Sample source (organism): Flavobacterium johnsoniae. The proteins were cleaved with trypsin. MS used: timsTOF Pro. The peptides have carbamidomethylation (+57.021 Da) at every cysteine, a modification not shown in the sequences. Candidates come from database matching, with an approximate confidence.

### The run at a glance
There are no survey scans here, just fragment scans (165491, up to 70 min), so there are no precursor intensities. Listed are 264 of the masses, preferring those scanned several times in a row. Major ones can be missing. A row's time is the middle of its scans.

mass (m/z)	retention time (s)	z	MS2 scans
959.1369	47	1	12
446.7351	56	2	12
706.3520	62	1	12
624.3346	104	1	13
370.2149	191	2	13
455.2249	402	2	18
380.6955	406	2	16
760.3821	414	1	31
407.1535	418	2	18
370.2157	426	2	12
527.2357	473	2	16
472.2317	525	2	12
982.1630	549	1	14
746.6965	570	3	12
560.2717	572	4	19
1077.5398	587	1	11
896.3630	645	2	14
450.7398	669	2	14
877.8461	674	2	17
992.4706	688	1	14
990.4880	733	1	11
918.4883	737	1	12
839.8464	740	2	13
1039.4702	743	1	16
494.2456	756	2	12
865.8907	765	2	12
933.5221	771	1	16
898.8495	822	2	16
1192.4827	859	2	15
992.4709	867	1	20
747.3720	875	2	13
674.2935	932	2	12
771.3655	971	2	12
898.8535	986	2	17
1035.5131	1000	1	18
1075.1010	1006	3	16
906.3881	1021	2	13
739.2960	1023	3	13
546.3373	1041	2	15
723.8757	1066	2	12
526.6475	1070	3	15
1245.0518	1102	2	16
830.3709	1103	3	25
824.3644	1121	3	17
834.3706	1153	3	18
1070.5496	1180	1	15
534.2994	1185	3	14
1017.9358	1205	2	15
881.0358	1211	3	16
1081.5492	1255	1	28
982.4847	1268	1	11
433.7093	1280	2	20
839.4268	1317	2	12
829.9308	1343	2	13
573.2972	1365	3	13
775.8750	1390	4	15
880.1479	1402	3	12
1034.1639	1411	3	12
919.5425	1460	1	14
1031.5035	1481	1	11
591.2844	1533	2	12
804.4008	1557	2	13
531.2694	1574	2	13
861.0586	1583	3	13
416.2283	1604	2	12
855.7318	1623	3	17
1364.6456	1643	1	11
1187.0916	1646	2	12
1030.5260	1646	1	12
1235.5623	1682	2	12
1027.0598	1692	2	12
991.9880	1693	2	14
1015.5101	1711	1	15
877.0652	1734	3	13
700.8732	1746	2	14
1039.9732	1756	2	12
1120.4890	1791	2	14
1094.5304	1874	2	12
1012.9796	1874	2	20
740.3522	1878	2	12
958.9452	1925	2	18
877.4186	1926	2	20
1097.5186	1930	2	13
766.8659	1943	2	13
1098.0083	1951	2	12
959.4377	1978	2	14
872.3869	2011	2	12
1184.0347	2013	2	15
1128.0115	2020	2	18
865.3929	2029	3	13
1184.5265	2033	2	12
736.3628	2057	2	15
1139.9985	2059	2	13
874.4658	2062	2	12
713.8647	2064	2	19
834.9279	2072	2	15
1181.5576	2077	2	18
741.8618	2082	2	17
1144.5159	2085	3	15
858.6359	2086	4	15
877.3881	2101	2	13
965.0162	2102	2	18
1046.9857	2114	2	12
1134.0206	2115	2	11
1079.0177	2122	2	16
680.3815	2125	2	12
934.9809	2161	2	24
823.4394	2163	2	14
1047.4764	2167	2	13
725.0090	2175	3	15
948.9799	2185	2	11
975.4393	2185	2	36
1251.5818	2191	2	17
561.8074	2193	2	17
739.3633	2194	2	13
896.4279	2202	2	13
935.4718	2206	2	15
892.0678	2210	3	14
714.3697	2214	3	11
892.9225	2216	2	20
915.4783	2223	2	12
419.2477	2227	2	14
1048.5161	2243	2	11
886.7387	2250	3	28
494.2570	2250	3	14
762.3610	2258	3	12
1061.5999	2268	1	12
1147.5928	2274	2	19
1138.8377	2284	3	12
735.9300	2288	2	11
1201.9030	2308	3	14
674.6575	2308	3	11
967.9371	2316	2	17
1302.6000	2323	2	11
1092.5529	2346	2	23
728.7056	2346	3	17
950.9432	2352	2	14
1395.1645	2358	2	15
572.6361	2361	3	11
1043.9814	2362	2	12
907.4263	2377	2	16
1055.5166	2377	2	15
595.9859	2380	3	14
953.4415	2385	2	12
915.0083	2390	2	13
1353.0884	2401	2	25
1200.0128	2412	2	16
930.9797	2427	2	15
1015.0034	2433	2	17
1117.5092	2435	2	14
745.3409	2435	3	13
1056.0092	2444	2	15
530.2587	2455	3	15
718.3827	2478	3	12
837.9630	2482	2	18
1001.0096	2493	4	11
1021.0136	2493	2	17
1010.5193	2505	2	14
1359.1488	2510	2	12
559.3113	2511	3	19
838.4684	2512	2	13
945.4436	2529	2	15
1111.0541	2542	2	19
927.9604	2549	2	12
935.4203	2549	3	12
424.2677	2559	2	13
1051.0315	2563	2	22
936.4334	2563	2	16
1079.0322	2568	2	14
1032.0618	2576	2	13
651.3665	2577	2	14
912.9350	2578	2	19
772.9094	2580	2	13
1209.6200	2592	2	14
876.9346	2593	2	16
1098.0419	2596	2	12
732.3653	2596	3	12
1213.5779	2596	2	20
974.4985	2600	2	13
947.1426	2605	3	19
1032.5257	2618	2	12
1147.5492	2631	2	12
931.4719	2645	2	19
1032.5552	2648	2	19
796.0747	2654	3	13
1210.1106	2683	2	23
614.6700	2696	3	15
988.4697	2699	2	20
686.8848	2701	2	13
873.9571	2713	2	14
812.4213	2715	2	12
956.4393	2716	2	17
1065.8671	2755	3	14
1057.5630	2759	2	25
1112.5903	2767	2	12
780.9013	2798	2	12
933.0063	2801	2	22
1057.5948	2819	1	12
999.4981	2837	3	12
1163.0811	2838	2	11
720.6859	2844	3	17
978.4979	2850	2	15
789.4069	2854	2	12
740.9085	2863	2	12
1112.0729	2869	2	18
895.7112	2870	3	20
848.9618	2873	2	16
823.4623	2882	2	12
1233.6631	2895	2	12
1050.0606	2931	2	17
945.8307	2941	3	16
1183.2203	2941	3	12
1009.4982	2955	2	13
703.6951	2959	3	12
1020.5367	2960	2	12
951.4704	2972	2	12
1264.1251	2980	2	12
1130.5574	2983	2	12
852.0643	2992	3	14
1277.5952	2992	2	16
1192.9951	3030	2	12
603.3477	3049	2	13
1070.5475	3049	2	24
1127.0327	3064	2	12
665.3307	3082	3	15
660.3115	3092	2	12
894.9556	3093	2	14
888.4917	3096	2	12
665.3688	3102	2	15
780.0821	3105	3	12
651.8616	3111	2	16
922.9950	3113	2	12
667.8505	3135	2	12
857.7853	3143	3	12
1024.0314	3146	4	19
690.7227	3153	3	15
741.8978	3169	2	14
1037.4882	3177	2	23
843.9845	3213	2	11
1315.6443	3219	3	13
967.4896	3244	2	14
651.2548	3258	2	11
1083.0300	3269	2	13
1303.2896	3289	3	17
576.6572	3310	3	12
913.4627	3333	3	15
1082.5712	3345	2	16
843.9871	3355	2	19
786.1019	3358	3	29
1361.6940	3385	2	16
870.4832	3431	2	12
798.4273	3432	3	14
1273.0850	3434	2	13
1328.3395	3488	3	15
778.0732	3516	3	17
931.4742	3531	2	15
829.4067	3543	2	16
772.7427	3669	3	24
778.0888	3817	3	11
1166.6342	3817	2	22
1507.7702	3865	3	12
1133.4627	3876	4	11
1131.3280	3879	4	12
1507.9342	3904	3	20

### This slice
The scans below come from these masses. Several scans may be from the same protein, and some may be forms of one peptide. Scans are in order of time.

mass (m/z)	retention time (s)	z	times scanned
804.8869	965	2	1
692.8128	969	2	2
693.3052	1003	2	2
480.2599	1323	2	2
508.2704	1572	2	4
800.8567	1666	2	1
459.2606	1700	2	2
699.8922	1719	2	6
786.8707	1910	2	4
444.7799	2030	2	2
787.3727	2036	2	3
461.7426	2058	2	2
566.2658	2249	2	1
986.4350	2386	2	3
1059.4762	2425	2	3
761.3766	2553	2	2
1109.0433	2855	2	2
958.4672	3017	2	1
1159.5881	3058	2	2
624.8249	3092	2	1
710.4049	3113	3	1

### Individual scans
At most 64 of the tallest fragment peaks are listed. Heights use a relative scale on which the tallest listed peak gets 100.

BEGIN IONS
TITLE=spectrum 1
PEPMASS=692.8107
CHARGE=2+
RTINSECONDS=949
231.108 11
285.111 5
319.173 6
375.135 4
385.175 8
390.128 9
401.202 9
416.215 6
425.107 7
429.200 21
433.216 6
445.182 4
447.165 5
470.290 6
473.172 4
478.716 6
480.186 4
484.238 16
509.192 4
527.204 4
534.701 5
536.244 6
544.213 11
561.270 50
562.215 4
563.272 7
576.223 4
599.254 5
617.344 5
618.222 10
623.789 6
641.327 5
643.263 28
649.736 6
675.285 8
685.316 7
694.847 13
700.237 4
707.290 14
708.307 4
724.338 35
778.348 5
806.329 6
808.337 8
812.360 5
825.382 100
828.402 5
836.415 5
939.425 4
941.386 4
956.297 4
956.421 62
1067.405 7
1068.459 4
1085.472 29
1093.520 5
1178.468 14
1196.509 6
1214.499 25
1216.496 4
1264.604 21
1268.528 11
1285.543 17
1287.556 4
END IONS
Peptide: VAEEMTYQNGSR [near certain]
Fragment ions: 319.17 -> y3; 401.20 -> a4; 429.20 -> b4; 433.22 -> y4; 478.72 -> y8^2; 561.27 -> y5; 599.25 -> y10-NH3^2; 643.26 -> b6-H2O; 724.34 -> y6; 806.33 -> b7-H2O; 825.38 -> y7; 956.42 -> y8; 1068.46 -> y9-NH3; 1085.47 -> y9; 1196.51 -> y10-H2O; 1214.50 -> y10; 1268.53 -> y11-NH3; 1285.54 -> y11

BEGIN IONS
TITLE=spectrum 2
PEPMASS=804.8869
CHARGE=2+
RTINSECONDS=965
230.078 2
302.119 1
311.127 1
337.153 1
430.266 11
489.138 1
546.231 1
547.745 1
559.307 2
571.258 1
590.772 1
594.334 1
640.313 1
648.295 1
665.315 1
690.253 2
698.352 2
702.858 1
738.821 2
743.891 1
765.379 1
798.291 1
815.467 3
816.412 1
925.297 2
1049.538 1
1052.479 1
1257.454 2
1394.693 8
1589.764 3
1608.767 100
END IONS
Peptide: VDNACFSQKEPVSK [very likely]
Fragment ions: 430.27 -> y4; 559.31 -> y5; 690.25 -> b6-NH3; 815.47 -> y7; 1394.69 -> y12; 1608.77 -> precursor

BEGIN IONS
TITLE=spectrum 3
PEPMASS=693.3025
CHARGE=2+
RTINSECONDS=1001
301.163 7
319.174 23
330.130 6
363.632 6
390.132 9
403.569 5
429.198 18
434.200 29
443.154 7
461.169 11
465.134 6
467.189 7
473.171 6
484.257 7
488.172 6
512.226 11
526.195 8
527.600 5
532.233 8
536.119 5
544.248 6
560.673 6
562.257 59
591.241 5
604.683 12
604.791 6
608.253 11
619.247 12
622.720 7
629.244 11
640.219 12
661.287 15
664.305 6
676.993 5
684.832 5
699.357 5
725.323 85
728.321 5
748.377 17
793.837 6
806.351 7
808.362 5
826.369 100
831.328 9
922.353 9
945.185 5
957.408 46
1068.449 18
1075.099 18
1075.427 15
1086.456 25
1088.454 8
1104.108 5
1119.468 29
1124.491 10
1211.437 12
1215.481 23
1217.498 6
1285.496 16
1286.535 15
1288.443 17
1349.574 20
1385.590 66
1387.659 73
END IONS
Against scan 1, the neutral mass is about 0.98 Da heavier. Shared peaks include scan 1's b4 and y3. Moved by the same mass: scan 1's y4 to 434.20, y5 to 562.26, y6 to 725.32, y7 to 826.37, y8 to 957.41.
Peptide: VAEEMTYQN(+0.98)GSR [near certain]
Fragment ions: 301.16 -> y3-H2O; 319.17 -> y3; 330.13 -> int. AEE; 390.13 -> int. EEM; 429.20 -> b4; 434.20 -> y4; 461.17 -> int. AEEM; 544.25 -> y5-H2O; 562.26 -> y5; 608.25 -> y10^2; 661.29 -> b6; 725.32 -> y6; 808.36 -> y7-H2O; 826.37 -> y7; 957.41 -> y8; 1068.45 -> y9-H2O; 1086.46 -> y9; 1286.54 -> y11

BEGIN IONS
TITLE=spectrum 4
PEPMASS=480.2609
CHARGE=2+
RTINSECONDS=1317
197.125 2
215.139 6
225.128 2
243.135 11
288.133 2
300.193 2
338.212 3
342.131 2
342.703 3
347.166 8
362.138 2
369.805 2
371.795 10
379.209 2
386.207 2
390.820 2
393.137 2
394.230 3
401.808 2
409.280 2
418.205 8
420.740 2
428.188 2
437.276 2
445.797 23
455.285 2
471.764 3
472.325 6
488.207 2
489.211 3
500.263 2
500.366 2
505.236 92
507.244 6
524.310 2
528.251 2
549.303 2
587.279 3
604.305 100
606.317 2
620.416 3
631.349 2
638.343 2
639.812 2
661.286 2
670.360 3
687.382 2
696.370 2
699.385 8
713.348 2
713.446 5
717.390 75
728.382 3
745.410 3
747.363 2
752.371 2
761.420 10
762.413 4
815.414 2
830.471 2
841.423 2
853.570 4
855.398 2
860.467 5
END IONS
Peptide: EILVSAGDR [near certain]
Fragment ions: 215.14 -> a2; 243.14 -> b2; 300.19 -> int. LVS; 338.21 -> b3-H2O; 347.17 -> y3; 418.21 -> y4; 437.28 -> b4-H2O; 455.29 -> b4; 488.21 -> y5-NH3; 505.24 -> y5; 524.31 -> b5-H2O; 587.28 -> y6-NH3; 604.31 -> y6; 699.39 -> y7-H2O; 717.39 -> y7; 830.47 -> y8

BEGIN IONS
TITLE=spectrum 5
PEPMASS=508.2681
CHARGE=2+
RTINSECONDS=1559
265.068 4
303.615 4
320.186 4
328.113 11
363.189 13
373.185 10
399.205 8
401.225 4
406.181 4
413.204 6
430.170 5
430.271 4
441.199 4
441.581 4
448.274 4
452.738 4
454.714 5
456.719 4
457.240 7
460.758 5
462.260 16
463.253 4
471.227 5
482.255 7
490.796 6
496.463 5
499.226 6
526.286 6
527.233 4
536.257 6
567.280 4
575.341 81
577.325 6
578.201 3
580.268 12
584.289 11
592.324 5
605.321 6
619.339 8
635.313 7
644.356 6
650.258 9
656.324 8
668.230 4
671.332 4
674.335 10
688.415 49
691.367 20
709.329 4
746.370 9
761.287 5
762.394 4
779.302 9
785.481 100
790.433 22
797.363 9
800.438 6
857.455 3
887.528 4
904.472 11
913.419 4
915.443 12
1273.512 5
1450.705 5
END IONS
Peptide: DDPILVSEK [near certain]
Fragment ions: 328.11 -> b3; 363.19 -> y3; 413.20 -> a4; 441.20 -> b4; 462.26 -> y4; 575.34 -> y5; 688.42 -> y6; 785.48 -> y7

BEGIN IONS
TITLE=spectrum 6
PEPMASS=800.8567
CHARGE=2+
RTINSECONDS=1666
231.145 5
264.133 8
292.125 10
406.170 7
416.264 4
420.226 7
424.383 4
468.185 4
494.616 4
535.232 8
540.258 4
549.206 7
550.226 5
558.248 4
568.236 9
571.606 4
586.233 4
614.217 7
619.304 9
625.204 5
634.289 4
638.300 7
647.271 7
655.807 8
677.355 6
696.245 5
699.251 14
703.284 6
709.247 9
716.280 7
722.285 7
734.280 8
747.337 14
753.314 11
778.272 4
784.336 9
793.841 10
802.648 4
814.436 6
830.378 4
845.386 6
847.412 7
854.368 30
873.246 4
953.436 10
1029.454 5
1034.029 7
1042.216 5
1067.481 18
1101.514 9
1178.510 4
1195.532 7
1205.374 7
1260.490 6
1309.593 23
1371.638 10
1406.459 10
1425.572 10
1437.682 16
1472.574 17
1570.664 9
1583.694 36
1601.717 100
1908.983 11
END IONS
Peptide: YQNQNVTDSMSWK [near certain]
Fragment ions: 264.13 -> a2; 292.13 -> b2; 406.17 -> b3; 420.23 -> y3; 638.30 -> y5; 747.34 -> b6; 753.31 -> y6; 830.38 -> b7-H2O; 854.37 -> y7; 953.44 -> y8; 1067.48 -> y9; 1178.51 -> y10-NH3; 1195.53 -> y10; 1309.59 -> y11

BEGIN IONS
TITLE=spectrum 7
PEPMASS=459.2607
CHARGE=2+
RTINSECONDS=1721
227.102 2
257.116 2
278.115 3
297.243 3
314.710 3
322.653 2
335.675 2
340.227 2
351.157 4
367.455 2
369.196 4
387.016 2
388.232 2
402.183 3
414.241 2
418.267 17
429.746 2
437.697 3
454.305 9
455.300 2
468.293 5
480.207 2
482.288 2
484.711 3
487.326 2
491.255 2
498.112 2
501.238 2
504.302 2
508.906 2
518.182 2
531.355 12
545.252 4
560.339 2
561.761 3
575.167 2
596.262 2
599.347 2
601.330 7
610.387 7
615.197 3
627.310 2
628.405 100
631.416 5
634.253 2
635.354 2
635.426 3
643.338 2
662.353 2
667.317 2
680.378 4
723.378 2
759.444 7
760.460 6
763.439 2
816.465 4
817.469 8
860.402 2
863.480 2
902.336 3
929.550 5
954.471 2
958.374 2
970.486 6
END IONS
Peptide: TGMPITGIK [near certain]
Fragment ions: 314.71 -> y6^2; 418.27 -> y4; 531.36 -> y5; 610.39 -> y6-H2O; 628.41 -> y6; 759.44 -> y7; 816.47 -> y8

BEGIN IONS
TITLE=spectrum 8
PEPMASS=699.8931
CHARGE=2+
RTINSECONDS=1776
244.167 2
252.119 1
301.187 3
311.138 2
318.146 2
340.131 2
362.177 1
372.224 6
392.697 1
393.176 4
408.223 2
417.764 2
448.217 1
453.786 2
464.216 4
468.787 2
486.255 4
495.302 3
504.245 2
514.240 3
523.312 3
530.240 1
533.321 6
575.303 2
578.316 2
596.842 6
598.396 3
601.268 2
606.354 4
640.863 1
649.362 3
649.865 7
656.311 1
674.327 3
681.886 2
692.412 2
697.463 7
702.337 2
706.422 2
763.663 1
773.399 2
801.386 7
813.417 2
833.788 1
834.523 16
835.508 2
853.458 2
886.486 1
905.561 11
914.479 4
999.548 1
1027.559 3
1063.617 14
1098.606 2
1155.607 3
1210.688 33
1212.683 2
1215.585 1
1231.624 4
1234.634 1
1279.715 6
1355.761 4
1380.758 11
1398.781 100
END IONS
Peptide: TSFGTAHVIIAGPK [near certain]
Fragment ions: 244.17 -> y2; 301.19 -> y3; 318.15 -> b3-H2O; 372.22 -> y4; 393.18 -> b4; 417.76 -> y8^2; 495.30 -> y10-NH3^2; 523.31 -> y11-H2O^2; 578.32 -> b12^2; 596.84 -> y12-H2O^2; 598.40 -> y6; 640.86 -> y13-NH3^2; 649.36 -> y13^2; 697.46 -> y7; 773.40 -> a8; 801.39 -> b8; 834.52 -> y8; 905.56 -> y9; 914.48 -> b9; 1027.56 -> b10; 1063.62 -> y11; 1098.61 -> b11; 1155.61 -> b12; 1210.69 -> y12; 1234.63 -> b13-H2O; 1279.72 -> y13-H2O; 1398.78 -> precursor

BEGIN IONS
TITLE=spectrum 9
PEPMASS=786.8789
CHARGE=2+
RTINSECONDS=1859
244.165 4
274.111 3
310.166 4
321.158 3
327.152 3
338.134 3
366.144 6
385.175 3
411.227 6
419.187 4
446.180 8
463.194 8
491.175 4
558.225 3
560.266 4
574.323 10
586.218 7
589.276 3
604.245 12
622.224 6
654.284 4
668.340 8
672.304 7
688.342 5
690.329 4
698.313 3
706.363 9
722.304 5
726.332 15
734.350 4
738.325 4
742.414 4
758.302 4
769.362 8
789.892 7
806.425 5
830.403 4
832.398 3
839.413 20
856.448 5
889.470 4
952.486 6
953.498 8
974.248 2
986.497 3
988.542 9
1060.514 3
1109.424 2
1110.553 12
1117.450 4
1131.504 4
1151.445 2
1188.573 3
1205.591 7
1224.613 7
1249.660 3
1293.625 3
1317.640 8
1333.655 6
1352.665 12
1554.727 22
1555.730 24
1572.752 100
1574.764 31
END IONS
Peptide: YGQNGTLLEDATYK [near certain]
Fragment ions: 321.16 -> a3; 411.23 -> y3; 463.19 -> b4; 604.25 -> b6-NH3; 726.33 -> y6; 734.35 -> b7; 830.40 -> b8-NH3; 839.41 -> y7; 952.49 -> y8; 1110.55 -> y10; 1224.61 -> y11; 1352.67 -> y12; 1572.75 -> precursor

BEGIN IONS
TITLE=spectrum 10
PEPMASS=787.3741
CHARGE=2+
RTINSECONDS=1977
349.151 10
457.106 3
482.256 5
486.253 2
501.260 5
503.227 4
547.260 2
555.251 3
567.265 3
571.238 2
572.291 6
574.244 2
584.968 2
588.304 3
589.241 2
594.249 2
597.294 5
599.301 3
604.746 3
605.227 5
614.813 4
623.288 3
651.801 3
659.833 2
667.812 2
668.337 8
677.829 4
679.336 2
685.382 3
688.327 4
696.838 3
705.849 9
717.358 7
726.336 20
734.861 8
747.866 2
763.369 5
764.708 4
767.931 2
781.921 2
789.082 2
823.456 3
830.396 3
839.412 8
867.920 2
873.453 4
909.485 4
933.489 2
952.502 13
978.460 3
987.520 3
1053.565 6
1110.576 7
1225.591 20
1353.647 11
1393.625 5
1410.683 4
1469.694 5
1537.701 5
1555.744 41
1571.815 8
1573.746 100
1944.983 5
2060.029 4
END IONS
Against scan 9, the neutral mass is about 0.99 Da heavier. The peaks in common include scan 9's y6, y7, y8 and y10. Shifted by that mass: scan 9's y11 to 1225.59, y12 to 1353.65.
Peptide: YGQN(+0.98)GTLLEDATYK [near certain]
Fragment ions: 349.15 -> b3; 482.26 -> y4; 597.29 -> y5; 605.23 -> b6-NH3; 668.34 -> y12-H2O^2; 696.84 -> y13-H2O^2; 705.85 -> y13^2; 726.34 -> y6; 830.40 -> b8-H2O; 839.41 -> y7; 952.50 -> y8; 1053.57 -> y9; 1110.58 -> y10; 1225.59 -> y11; 1353.65 -> y12; 1393.63 -> y13-NH3; 1410.68 -> y13; 1573.75 -> precursor

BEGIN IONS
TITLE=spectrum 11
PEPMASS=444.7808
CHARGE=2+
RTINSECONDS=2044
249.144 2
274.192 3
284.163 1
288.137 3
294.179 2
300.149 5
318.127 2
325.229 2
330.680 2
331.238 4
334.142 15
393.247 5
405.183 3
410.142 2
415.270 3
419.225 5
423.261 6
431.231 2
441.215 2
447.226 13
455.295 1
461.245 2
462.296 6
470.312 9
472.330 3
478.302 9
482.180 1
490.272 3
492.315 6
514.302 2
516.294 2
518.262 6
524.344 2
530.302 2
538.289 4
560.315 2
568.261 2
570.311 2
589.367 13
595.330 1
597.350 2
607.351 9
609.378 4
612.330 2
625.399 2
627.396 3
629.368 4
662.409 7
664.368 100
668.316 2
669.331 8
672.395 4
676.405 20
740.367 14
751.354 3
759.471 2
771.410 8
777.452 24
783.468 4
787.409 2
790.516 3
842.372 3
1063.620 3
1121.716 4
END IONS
Peptide: VLSPVFVK [very likely]
Fragment ions: 393.25 -> y3; 478.30 -> b5-H2O; 492.32 -> y4; 589.37 -> y5; 676.41 -> y6

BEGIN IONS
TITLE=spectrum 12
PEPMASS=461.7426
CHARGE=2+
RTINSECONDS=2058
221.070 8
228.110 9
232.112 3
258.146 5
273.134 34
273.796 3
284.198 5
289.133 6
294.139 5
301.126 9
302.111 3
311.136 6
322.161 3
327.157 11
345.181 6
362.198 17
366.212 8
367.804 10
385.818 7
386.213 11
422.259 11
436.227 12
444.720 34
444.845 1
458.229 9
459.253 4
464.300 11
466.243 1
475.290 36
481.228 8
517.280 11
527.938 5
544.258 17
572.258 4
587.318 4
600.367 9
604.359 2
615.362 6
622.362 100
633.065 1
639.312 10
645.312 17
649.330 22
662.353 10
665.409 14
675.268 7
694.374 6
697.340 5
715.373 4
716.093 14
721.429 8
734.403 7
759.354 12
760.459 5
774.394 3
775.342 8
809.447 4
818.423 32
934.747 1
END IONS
Peptide: NWFLSQK [likely]
Fragment ions: 258.15 -> y2-NH3; 273.13 -> a2; 301.13 -> b2; 345.18 -> y3-NH3; 362.20 -> y3; 475.29 -> y4; 544.26 -> b4-NH3; 622.36 -> y5; 759.35 -> b6-NH3

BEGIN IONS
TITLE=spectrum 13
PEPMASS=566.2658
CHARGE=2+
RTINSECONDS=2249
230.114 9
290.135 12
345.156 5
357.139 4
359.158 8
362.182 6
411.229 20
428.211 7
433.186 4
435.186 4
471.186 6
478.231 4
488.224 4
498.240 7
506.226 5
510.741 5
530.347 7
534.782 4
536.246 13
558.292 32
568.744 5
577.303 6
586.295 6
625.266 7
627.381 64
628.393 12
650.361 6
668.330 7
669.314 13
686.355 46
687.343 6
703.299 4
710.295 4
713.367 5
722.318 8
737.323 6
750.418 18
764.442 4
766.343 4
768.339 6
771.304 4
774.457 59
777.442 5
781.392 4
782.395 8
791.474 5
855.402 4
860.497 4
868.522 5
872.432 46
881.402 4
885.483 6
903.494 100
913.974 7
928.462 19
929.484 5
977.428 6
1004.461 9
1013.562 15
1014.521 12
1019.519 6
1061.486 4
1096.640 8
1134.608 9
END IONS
Peptide: AGMWQFYTK [near certain]
Fragment ions: 411.23 -> y3; 428.21 -> y6-NH3^2; 558.29 -> y4; 668.33 -> y5-H2O; 669.31 -> y5-NH3; 686.36 -> y5; 703.30 -> b6-H2O; 855.40 -> y6-NH3; 872.43 -> y6

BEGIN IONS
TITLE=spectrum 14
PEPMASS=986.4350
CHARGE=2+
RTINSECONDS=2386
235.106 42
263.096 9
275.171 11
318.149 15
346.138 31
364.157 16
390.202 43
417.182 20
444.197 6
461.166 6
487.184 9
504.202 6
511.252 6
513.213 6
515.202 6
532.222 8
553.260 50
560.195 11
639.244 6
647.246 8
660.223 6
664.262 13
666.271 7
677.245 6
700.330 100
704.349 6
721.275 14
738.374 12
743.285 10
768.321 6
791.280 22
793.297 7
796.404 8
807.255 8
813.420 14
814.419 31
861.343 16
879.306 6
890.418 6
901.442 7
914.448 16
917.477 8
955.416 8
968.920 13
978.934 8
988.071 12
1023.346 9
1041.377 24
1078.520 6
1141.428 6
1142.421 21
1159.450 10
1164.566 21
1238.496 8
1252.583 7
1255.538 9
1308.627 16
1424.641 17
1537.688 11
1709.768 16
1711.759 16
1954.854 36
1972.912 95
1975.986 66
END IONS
Peptide: DFTANDGSSYTIFYDQK [near certain]
Fragment ions: 235.11 -> a2; 275.17 -> y2; 346.14 -> b3-H2O; 364.16 -> b3; 390.20 -> y3; 417.18 -> b4-H2O; 553.26 -> y4; 664.26 -> b6; 700.33 -> y5; 721.28 -> b7; 791.28 -> b8-NH3; 813.42 -> y6; 914.45 -> y7; 1041.38 -> b10-NH3; 1141.43 -> b11-H2O; 1142.42 -> b11-NH3; 1159.45 -> b11; 1164.57 -> y9; 1308.63 -> y11; 1537.69 -> y13; 1709.77 -> y15

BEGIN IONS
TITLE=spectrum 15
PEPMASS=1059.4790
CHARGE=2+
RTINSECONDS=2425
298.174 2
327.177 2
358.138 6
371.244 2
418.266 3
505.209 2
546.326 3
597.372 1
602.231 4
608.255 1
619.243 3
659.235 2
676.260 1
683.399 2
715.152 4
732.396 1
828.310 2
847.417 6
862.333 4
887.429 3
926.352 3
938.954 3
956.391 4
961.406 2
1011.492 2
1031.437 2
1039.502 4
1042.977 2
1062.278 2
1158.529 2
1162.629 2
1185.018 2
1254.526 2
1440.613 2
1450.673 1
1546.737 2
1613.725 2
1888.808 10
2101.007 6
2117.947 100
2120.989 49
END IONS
Peptide: NNEFNGDAVFYDADGAIASK [near certain]
Fragment ions: 358.14 -> b3; 418.27 -> y4; 505.21 -> b4; 546.33 -> y6; 602.23 -> b5-NH3; 619.24 -> b5; 659.24 -> b6-NH3; 676.26 -> b6; 732.40 -> y8; 847.42 -> y9; 862.33 -> b8; 961.41 -> b9; 1254.53 -> b11-NH3; 1613.73 -> y16; 2117.95 -> precursor

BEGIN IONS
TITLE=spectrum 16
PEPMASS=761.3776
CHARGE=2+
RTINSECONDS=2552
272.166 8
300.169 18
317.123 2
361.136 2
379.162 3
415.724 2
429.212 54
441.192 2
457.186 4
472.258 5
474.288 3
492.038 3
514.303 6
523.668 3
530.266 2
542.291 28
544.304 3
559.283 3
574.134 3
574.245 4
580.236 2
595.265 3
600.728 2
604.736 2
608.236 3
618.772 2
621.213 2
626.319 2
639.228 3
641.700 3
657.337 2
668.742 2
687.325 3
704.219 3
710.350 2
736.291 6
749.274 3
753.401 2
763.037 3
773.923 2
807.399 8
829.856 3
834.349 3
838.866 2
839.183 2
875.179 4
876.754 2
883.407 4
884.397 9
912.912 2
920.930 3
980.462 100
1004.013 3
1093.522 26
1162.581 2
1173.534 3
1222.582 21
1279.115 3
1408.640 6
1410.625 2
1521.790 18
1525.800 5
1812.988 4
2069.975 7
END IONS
Peptide: LWEIPYTEEDVK [very likely]
Fragment ions: 300.17 -> b2; 429.21 -> b3; 514.30 -> a4; 542.29 -> b4; 883.41 -> y7; 980.46 -> y8; 1093.52 -> y9; 1222.58 -> y10; 1408.64 -> y11

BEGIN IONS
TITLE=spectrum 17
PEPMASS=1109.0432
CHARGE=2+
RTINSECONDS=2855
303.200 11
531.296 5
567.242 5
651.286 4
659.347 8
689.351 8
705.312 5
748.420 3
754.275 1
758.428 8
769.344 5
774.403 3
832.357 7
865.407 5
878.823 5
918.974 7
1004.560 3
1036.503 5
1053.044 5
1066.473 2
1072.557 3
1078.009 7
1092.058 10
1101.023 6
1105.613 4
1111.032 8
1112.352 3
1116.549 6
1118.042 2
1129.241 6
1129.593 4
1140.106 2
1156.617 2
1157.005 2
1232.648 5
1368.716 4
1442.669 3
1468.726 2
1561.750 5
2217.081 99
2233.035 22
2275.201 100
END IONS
Peptide: FSEANTTVFDTFVVGANNGVK [very likely]
Fragment ions: 303.20 -> y3; 531.30 -> y5; 659.35 -> y7; 758.43 -> y8; 918.97 -> y18-NH3^2; 1004.56 -> y10; 1105.61 -> y11; 1442.67 -> b13-NH3

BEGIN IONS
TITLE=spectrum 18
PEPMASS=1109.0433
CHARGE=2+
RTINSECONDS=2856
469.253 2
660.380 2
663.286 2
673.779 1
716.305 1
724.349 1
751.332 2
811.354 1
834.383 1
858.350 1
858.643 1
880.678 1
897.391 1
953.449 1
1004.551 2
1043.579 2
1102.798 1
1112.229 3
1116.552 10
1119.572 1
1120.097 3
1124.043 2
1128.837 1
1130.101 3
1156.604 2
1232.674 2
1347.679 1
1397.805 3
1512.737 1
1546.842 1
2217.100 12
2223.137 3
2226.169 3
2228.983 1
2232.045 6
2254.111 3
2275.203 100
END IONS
Peptide: FSEANTTVFDTFVVGANNGVK [toss-up]
Fragment ions: 751.33 -> b7; 1004.55 -> y10

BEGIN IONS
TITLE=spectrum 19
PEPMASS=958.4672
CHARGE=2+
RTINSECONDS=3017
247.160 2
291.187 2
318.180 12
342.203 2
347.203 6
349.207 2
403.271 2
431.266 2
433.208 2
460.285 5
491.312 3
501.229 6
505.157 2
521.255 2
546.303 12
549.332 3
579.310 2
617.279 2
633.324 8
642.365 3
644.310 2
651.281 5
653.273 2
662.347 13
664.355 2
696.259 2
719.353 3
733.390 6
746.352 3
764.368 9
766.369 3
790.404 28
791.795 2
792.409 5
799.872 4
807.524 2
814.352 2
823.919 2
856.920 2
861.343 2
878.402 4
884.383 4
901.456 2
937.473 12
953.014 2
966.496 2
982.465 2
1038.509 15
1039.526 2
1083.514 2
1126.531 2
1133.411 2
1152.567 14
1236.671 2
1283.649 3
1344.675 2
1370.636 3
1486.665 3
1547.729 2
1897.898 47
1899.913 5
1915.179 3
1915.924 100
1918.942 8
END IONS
Peptide: GFLIDSMNTFGADSLTAR [near certain]
Fragment ions: 318.18 -> b3; 342.20 -> int. LID; 347.20 -> y3; 403.27 -> a4; 431.27 -> b4; 460.29 -> y4; 546.30 -> b5; 633.32 -> b6; 662.35 -> y6; 733.39 -> y7; 746.35 -> b7-H2O; 764.37 -> b7; 790.40 -> y8; 799.87 -> y15^2; 878.40 -> b8; 937.47 -> y9; 1038.51 -> y10; 1126.53 -> b10; 1152.57 -> y11; 1370.64 -> y13; 1915.92 -> precursor

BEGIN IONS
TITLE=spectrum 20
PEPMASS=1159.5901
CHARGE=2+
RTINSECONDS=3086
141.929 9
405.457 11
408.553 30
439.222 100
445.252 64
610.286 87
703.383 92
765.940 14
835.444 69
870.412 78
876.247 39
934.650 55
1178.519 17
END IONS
Peptide: LPFSYLNLTDTAIATSGNYEK [toss-up]
Fragment ions: 439.22 -> y3; 445.25 -> b4; 610.29 -> y5; 703.38 -> b6-H2O; 835.44 -> b7

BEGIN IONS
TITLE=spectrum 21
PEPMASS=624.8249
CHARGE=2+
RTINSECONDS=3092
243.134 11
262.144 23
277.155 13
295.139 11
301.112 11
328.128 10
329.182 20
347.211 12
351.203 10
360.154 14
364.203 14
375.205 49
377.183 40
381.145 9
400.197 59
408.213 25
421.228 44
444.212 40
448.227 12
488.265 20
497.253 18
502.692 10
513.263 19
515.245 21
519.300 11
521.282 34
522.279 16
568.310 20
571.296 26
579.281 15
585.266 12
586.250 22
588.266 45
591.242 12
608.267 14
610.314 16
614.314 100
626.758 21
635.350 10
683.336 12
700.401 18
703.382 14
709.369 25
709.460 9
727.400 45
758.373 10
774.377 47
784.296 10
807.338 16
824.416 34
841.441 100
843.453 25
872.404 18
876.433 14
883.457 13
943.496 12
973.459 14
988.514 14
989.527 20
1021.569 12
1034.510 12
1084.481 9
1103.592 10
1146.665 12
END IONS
Peptide: ITNDAVINFLE [near certain]
Fragment ions: 243.13 -> y2-H2O; 301.11 -> int. NDA; 329.18 -> b3; 375.21 -> int. INF; 408.21 -> y3; 444.21 -> b4; 515.25 -> b5; 614.31 -> b6; 727.40 -> b7; 824.42 -> b8-NH3; 841.44 -> b8; 988.51 -> b9; 1034.51 -> y9

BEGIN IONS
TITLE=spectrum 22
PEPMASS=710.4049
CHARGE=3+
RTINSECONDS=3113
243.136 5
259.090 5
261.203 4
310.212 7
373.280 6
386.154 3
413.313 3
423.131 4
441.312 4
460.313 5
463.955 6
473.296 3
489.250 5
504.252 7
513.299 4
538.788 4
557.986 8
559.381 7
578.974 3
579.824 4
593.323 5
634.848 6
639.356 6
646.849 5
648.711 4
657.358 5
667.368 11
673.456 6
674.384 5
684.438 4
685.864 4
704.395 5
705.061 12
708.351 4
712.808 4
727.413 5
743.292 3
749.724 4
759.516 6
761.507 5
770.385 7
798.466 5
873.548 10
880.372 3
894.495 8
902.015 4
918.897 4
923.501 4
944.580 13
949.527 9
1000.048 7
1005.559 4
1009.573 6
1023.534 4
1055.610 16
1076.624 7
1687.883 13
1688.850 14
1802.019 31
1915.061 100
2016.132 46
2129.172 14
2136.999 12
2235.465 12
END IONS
Peptide: ITLLDKNQQMANSLVSLLK [near certain]
Fragment ions: 310.21 -> b3-H2O; 373.28 -> y3; 413.31 -> a4; 441.31 -> b4; 460.31 -> y4; 559.38 -> y5; 593.32 -> b10^2; 657.36 -> y12-H2O^2; 684.44 -> b6; 685.86 -> b12^2; 704.40 -> precursor-H2O^3; 759.52 -> y7; 798.47 -> b7; 873.55 -> y8; 944.58 -> y9; 949.53 -> y17-NH3^2; 1000.05 -> y18-NH3^2; 1802.02 -> y16; 1915.06 -> y17; 2016.13 -> y18

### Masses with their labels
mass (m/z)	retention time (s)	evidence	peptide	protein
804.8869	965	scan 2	VDNACFSQKEPVSK	Tetratricopeptide TPR_2 repeat protein (A5FG56)
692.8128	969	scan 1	VAEEMTYQNGSR	Antitoxin component YwqK of the YwqJK toxin-antitoxin module (A0A1M5NUL5)
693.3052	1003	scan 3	VAEEMTYQN(+0.98)GSR	Antitoxin component YwqK of the YwqJK toxin-antitoxin module (A0A1M5NUL5)
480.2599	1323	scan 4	EILVSAGDR	Tetratricopeptide TPR_2 repeat protein (A5FG56)
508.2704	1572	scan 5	DDPILVSEK	Spore maturation protein SpmA (A0A1M5RAL9)
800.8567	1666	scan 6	YQNQNVTDSMSWK	Tetratricopeptide TPR_2 repeat protein (A5FG56)
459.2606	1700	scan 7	TGMPITGIK	FAD:protein FMN transferase (A0A1M5W805)
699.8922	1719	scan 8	TSFGTAHVIIAGPK	Peptidase family S33 (A5FHX2)
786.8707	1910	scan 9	YGQNGTLLEDATYK	Antitoxin component YwqK of the YwqJK toxin-antitoxin module (A0A1M5NUL5)
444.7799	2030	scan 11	VLSPVFVK	Spore maturation protein SpmA (A0A1M5RAL9)
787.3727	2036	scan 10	YGQN(+0.98)GTLLEDATYK	Antitoxin component YwqK of the YwqJK toxin-antitoxin module (A0A1M5NUL5)
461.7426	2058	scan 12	NWFLSQK (uncertain)	Tetratricopeptide TPR_2 repeat protein (A5FG56), if the peptide is right
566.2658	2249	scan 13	AGMWQFYTK	Antitoxin component YwqK of the YwqJK toxin-antitoxin module (A0A1M5NUL5)
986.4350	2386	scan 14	DFTANDGSSYTIFYDQK	Antitoxin component YwqK of the YwqJK toxin-antitoxin module (A0A1M5NUL5)
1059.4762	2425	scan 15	NNEFNGDAVFYDADGAIASK	Antitoxin component YwqK of the YwqJK toxin-antitoxin module (A0A1M5NUL5)
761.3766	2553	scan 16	LWEIPYTEEDVK	Peptidase family S33 (A5FHX2)
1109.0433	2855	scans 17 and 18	FSEANTTVFDTFVVGANNGVK	Spore maturation protein SpmA (A0A1M5RAL9)
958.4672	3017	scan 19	GFLIDSMNTFGADSLTAR	Spore maturation protein SpmA (A0A1M5RAL9)
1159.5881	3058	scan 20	LPFSYLNLTDTAIATSGNYEK (uncertain)	FAD:protein FMN transferase (A0A1M5W805), if the peptide is right
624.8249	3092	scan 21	ITNDAVINFLE	Peptidase family S33 (A5FHX2)
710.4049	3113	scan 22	ITLLDKNQQMANSLVSLLK	Tetratricopeptide TPR_2 repeat protein (A5FG56)

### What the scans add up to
- Scans 1, 3, 9, 10, 13, 14 and 15: 5 peptides of Antitoxin component YwqK of the YwqJK toxin-antitoxin module (SAMN05444388_105132, A0A1M5NUL5). These scans cover residues 77-93, 145-156, 163-196 and 205-213 of its 239 residues.
- Scans 2, 4, 6 and 22: 4 peptides of Tetratricopeptide TPR_2 repeat protein (Fjoh_2787, A5FG56). These scans cover residues 35-43, 62-80, 128-141 and 360-372 of its 400 residues. Scan 12 may belong here too.
- Scans 5, 11, 17 and 19: 4 peptides of Spore maturation protein SpmA (SAMN05444388_10874, A0A1M5RAL9). These scans cover residues 39-47, 141-148, 324-344 and 408-425 of its 479 residues. Scan 18 may belong here too.
- Scans 8, 16 and 21: 3 peptides of Peptidase family S33 (Fjoh_2171, A5FHX2). These scans cover residues 49-74 and 302-312 of its 312 residues.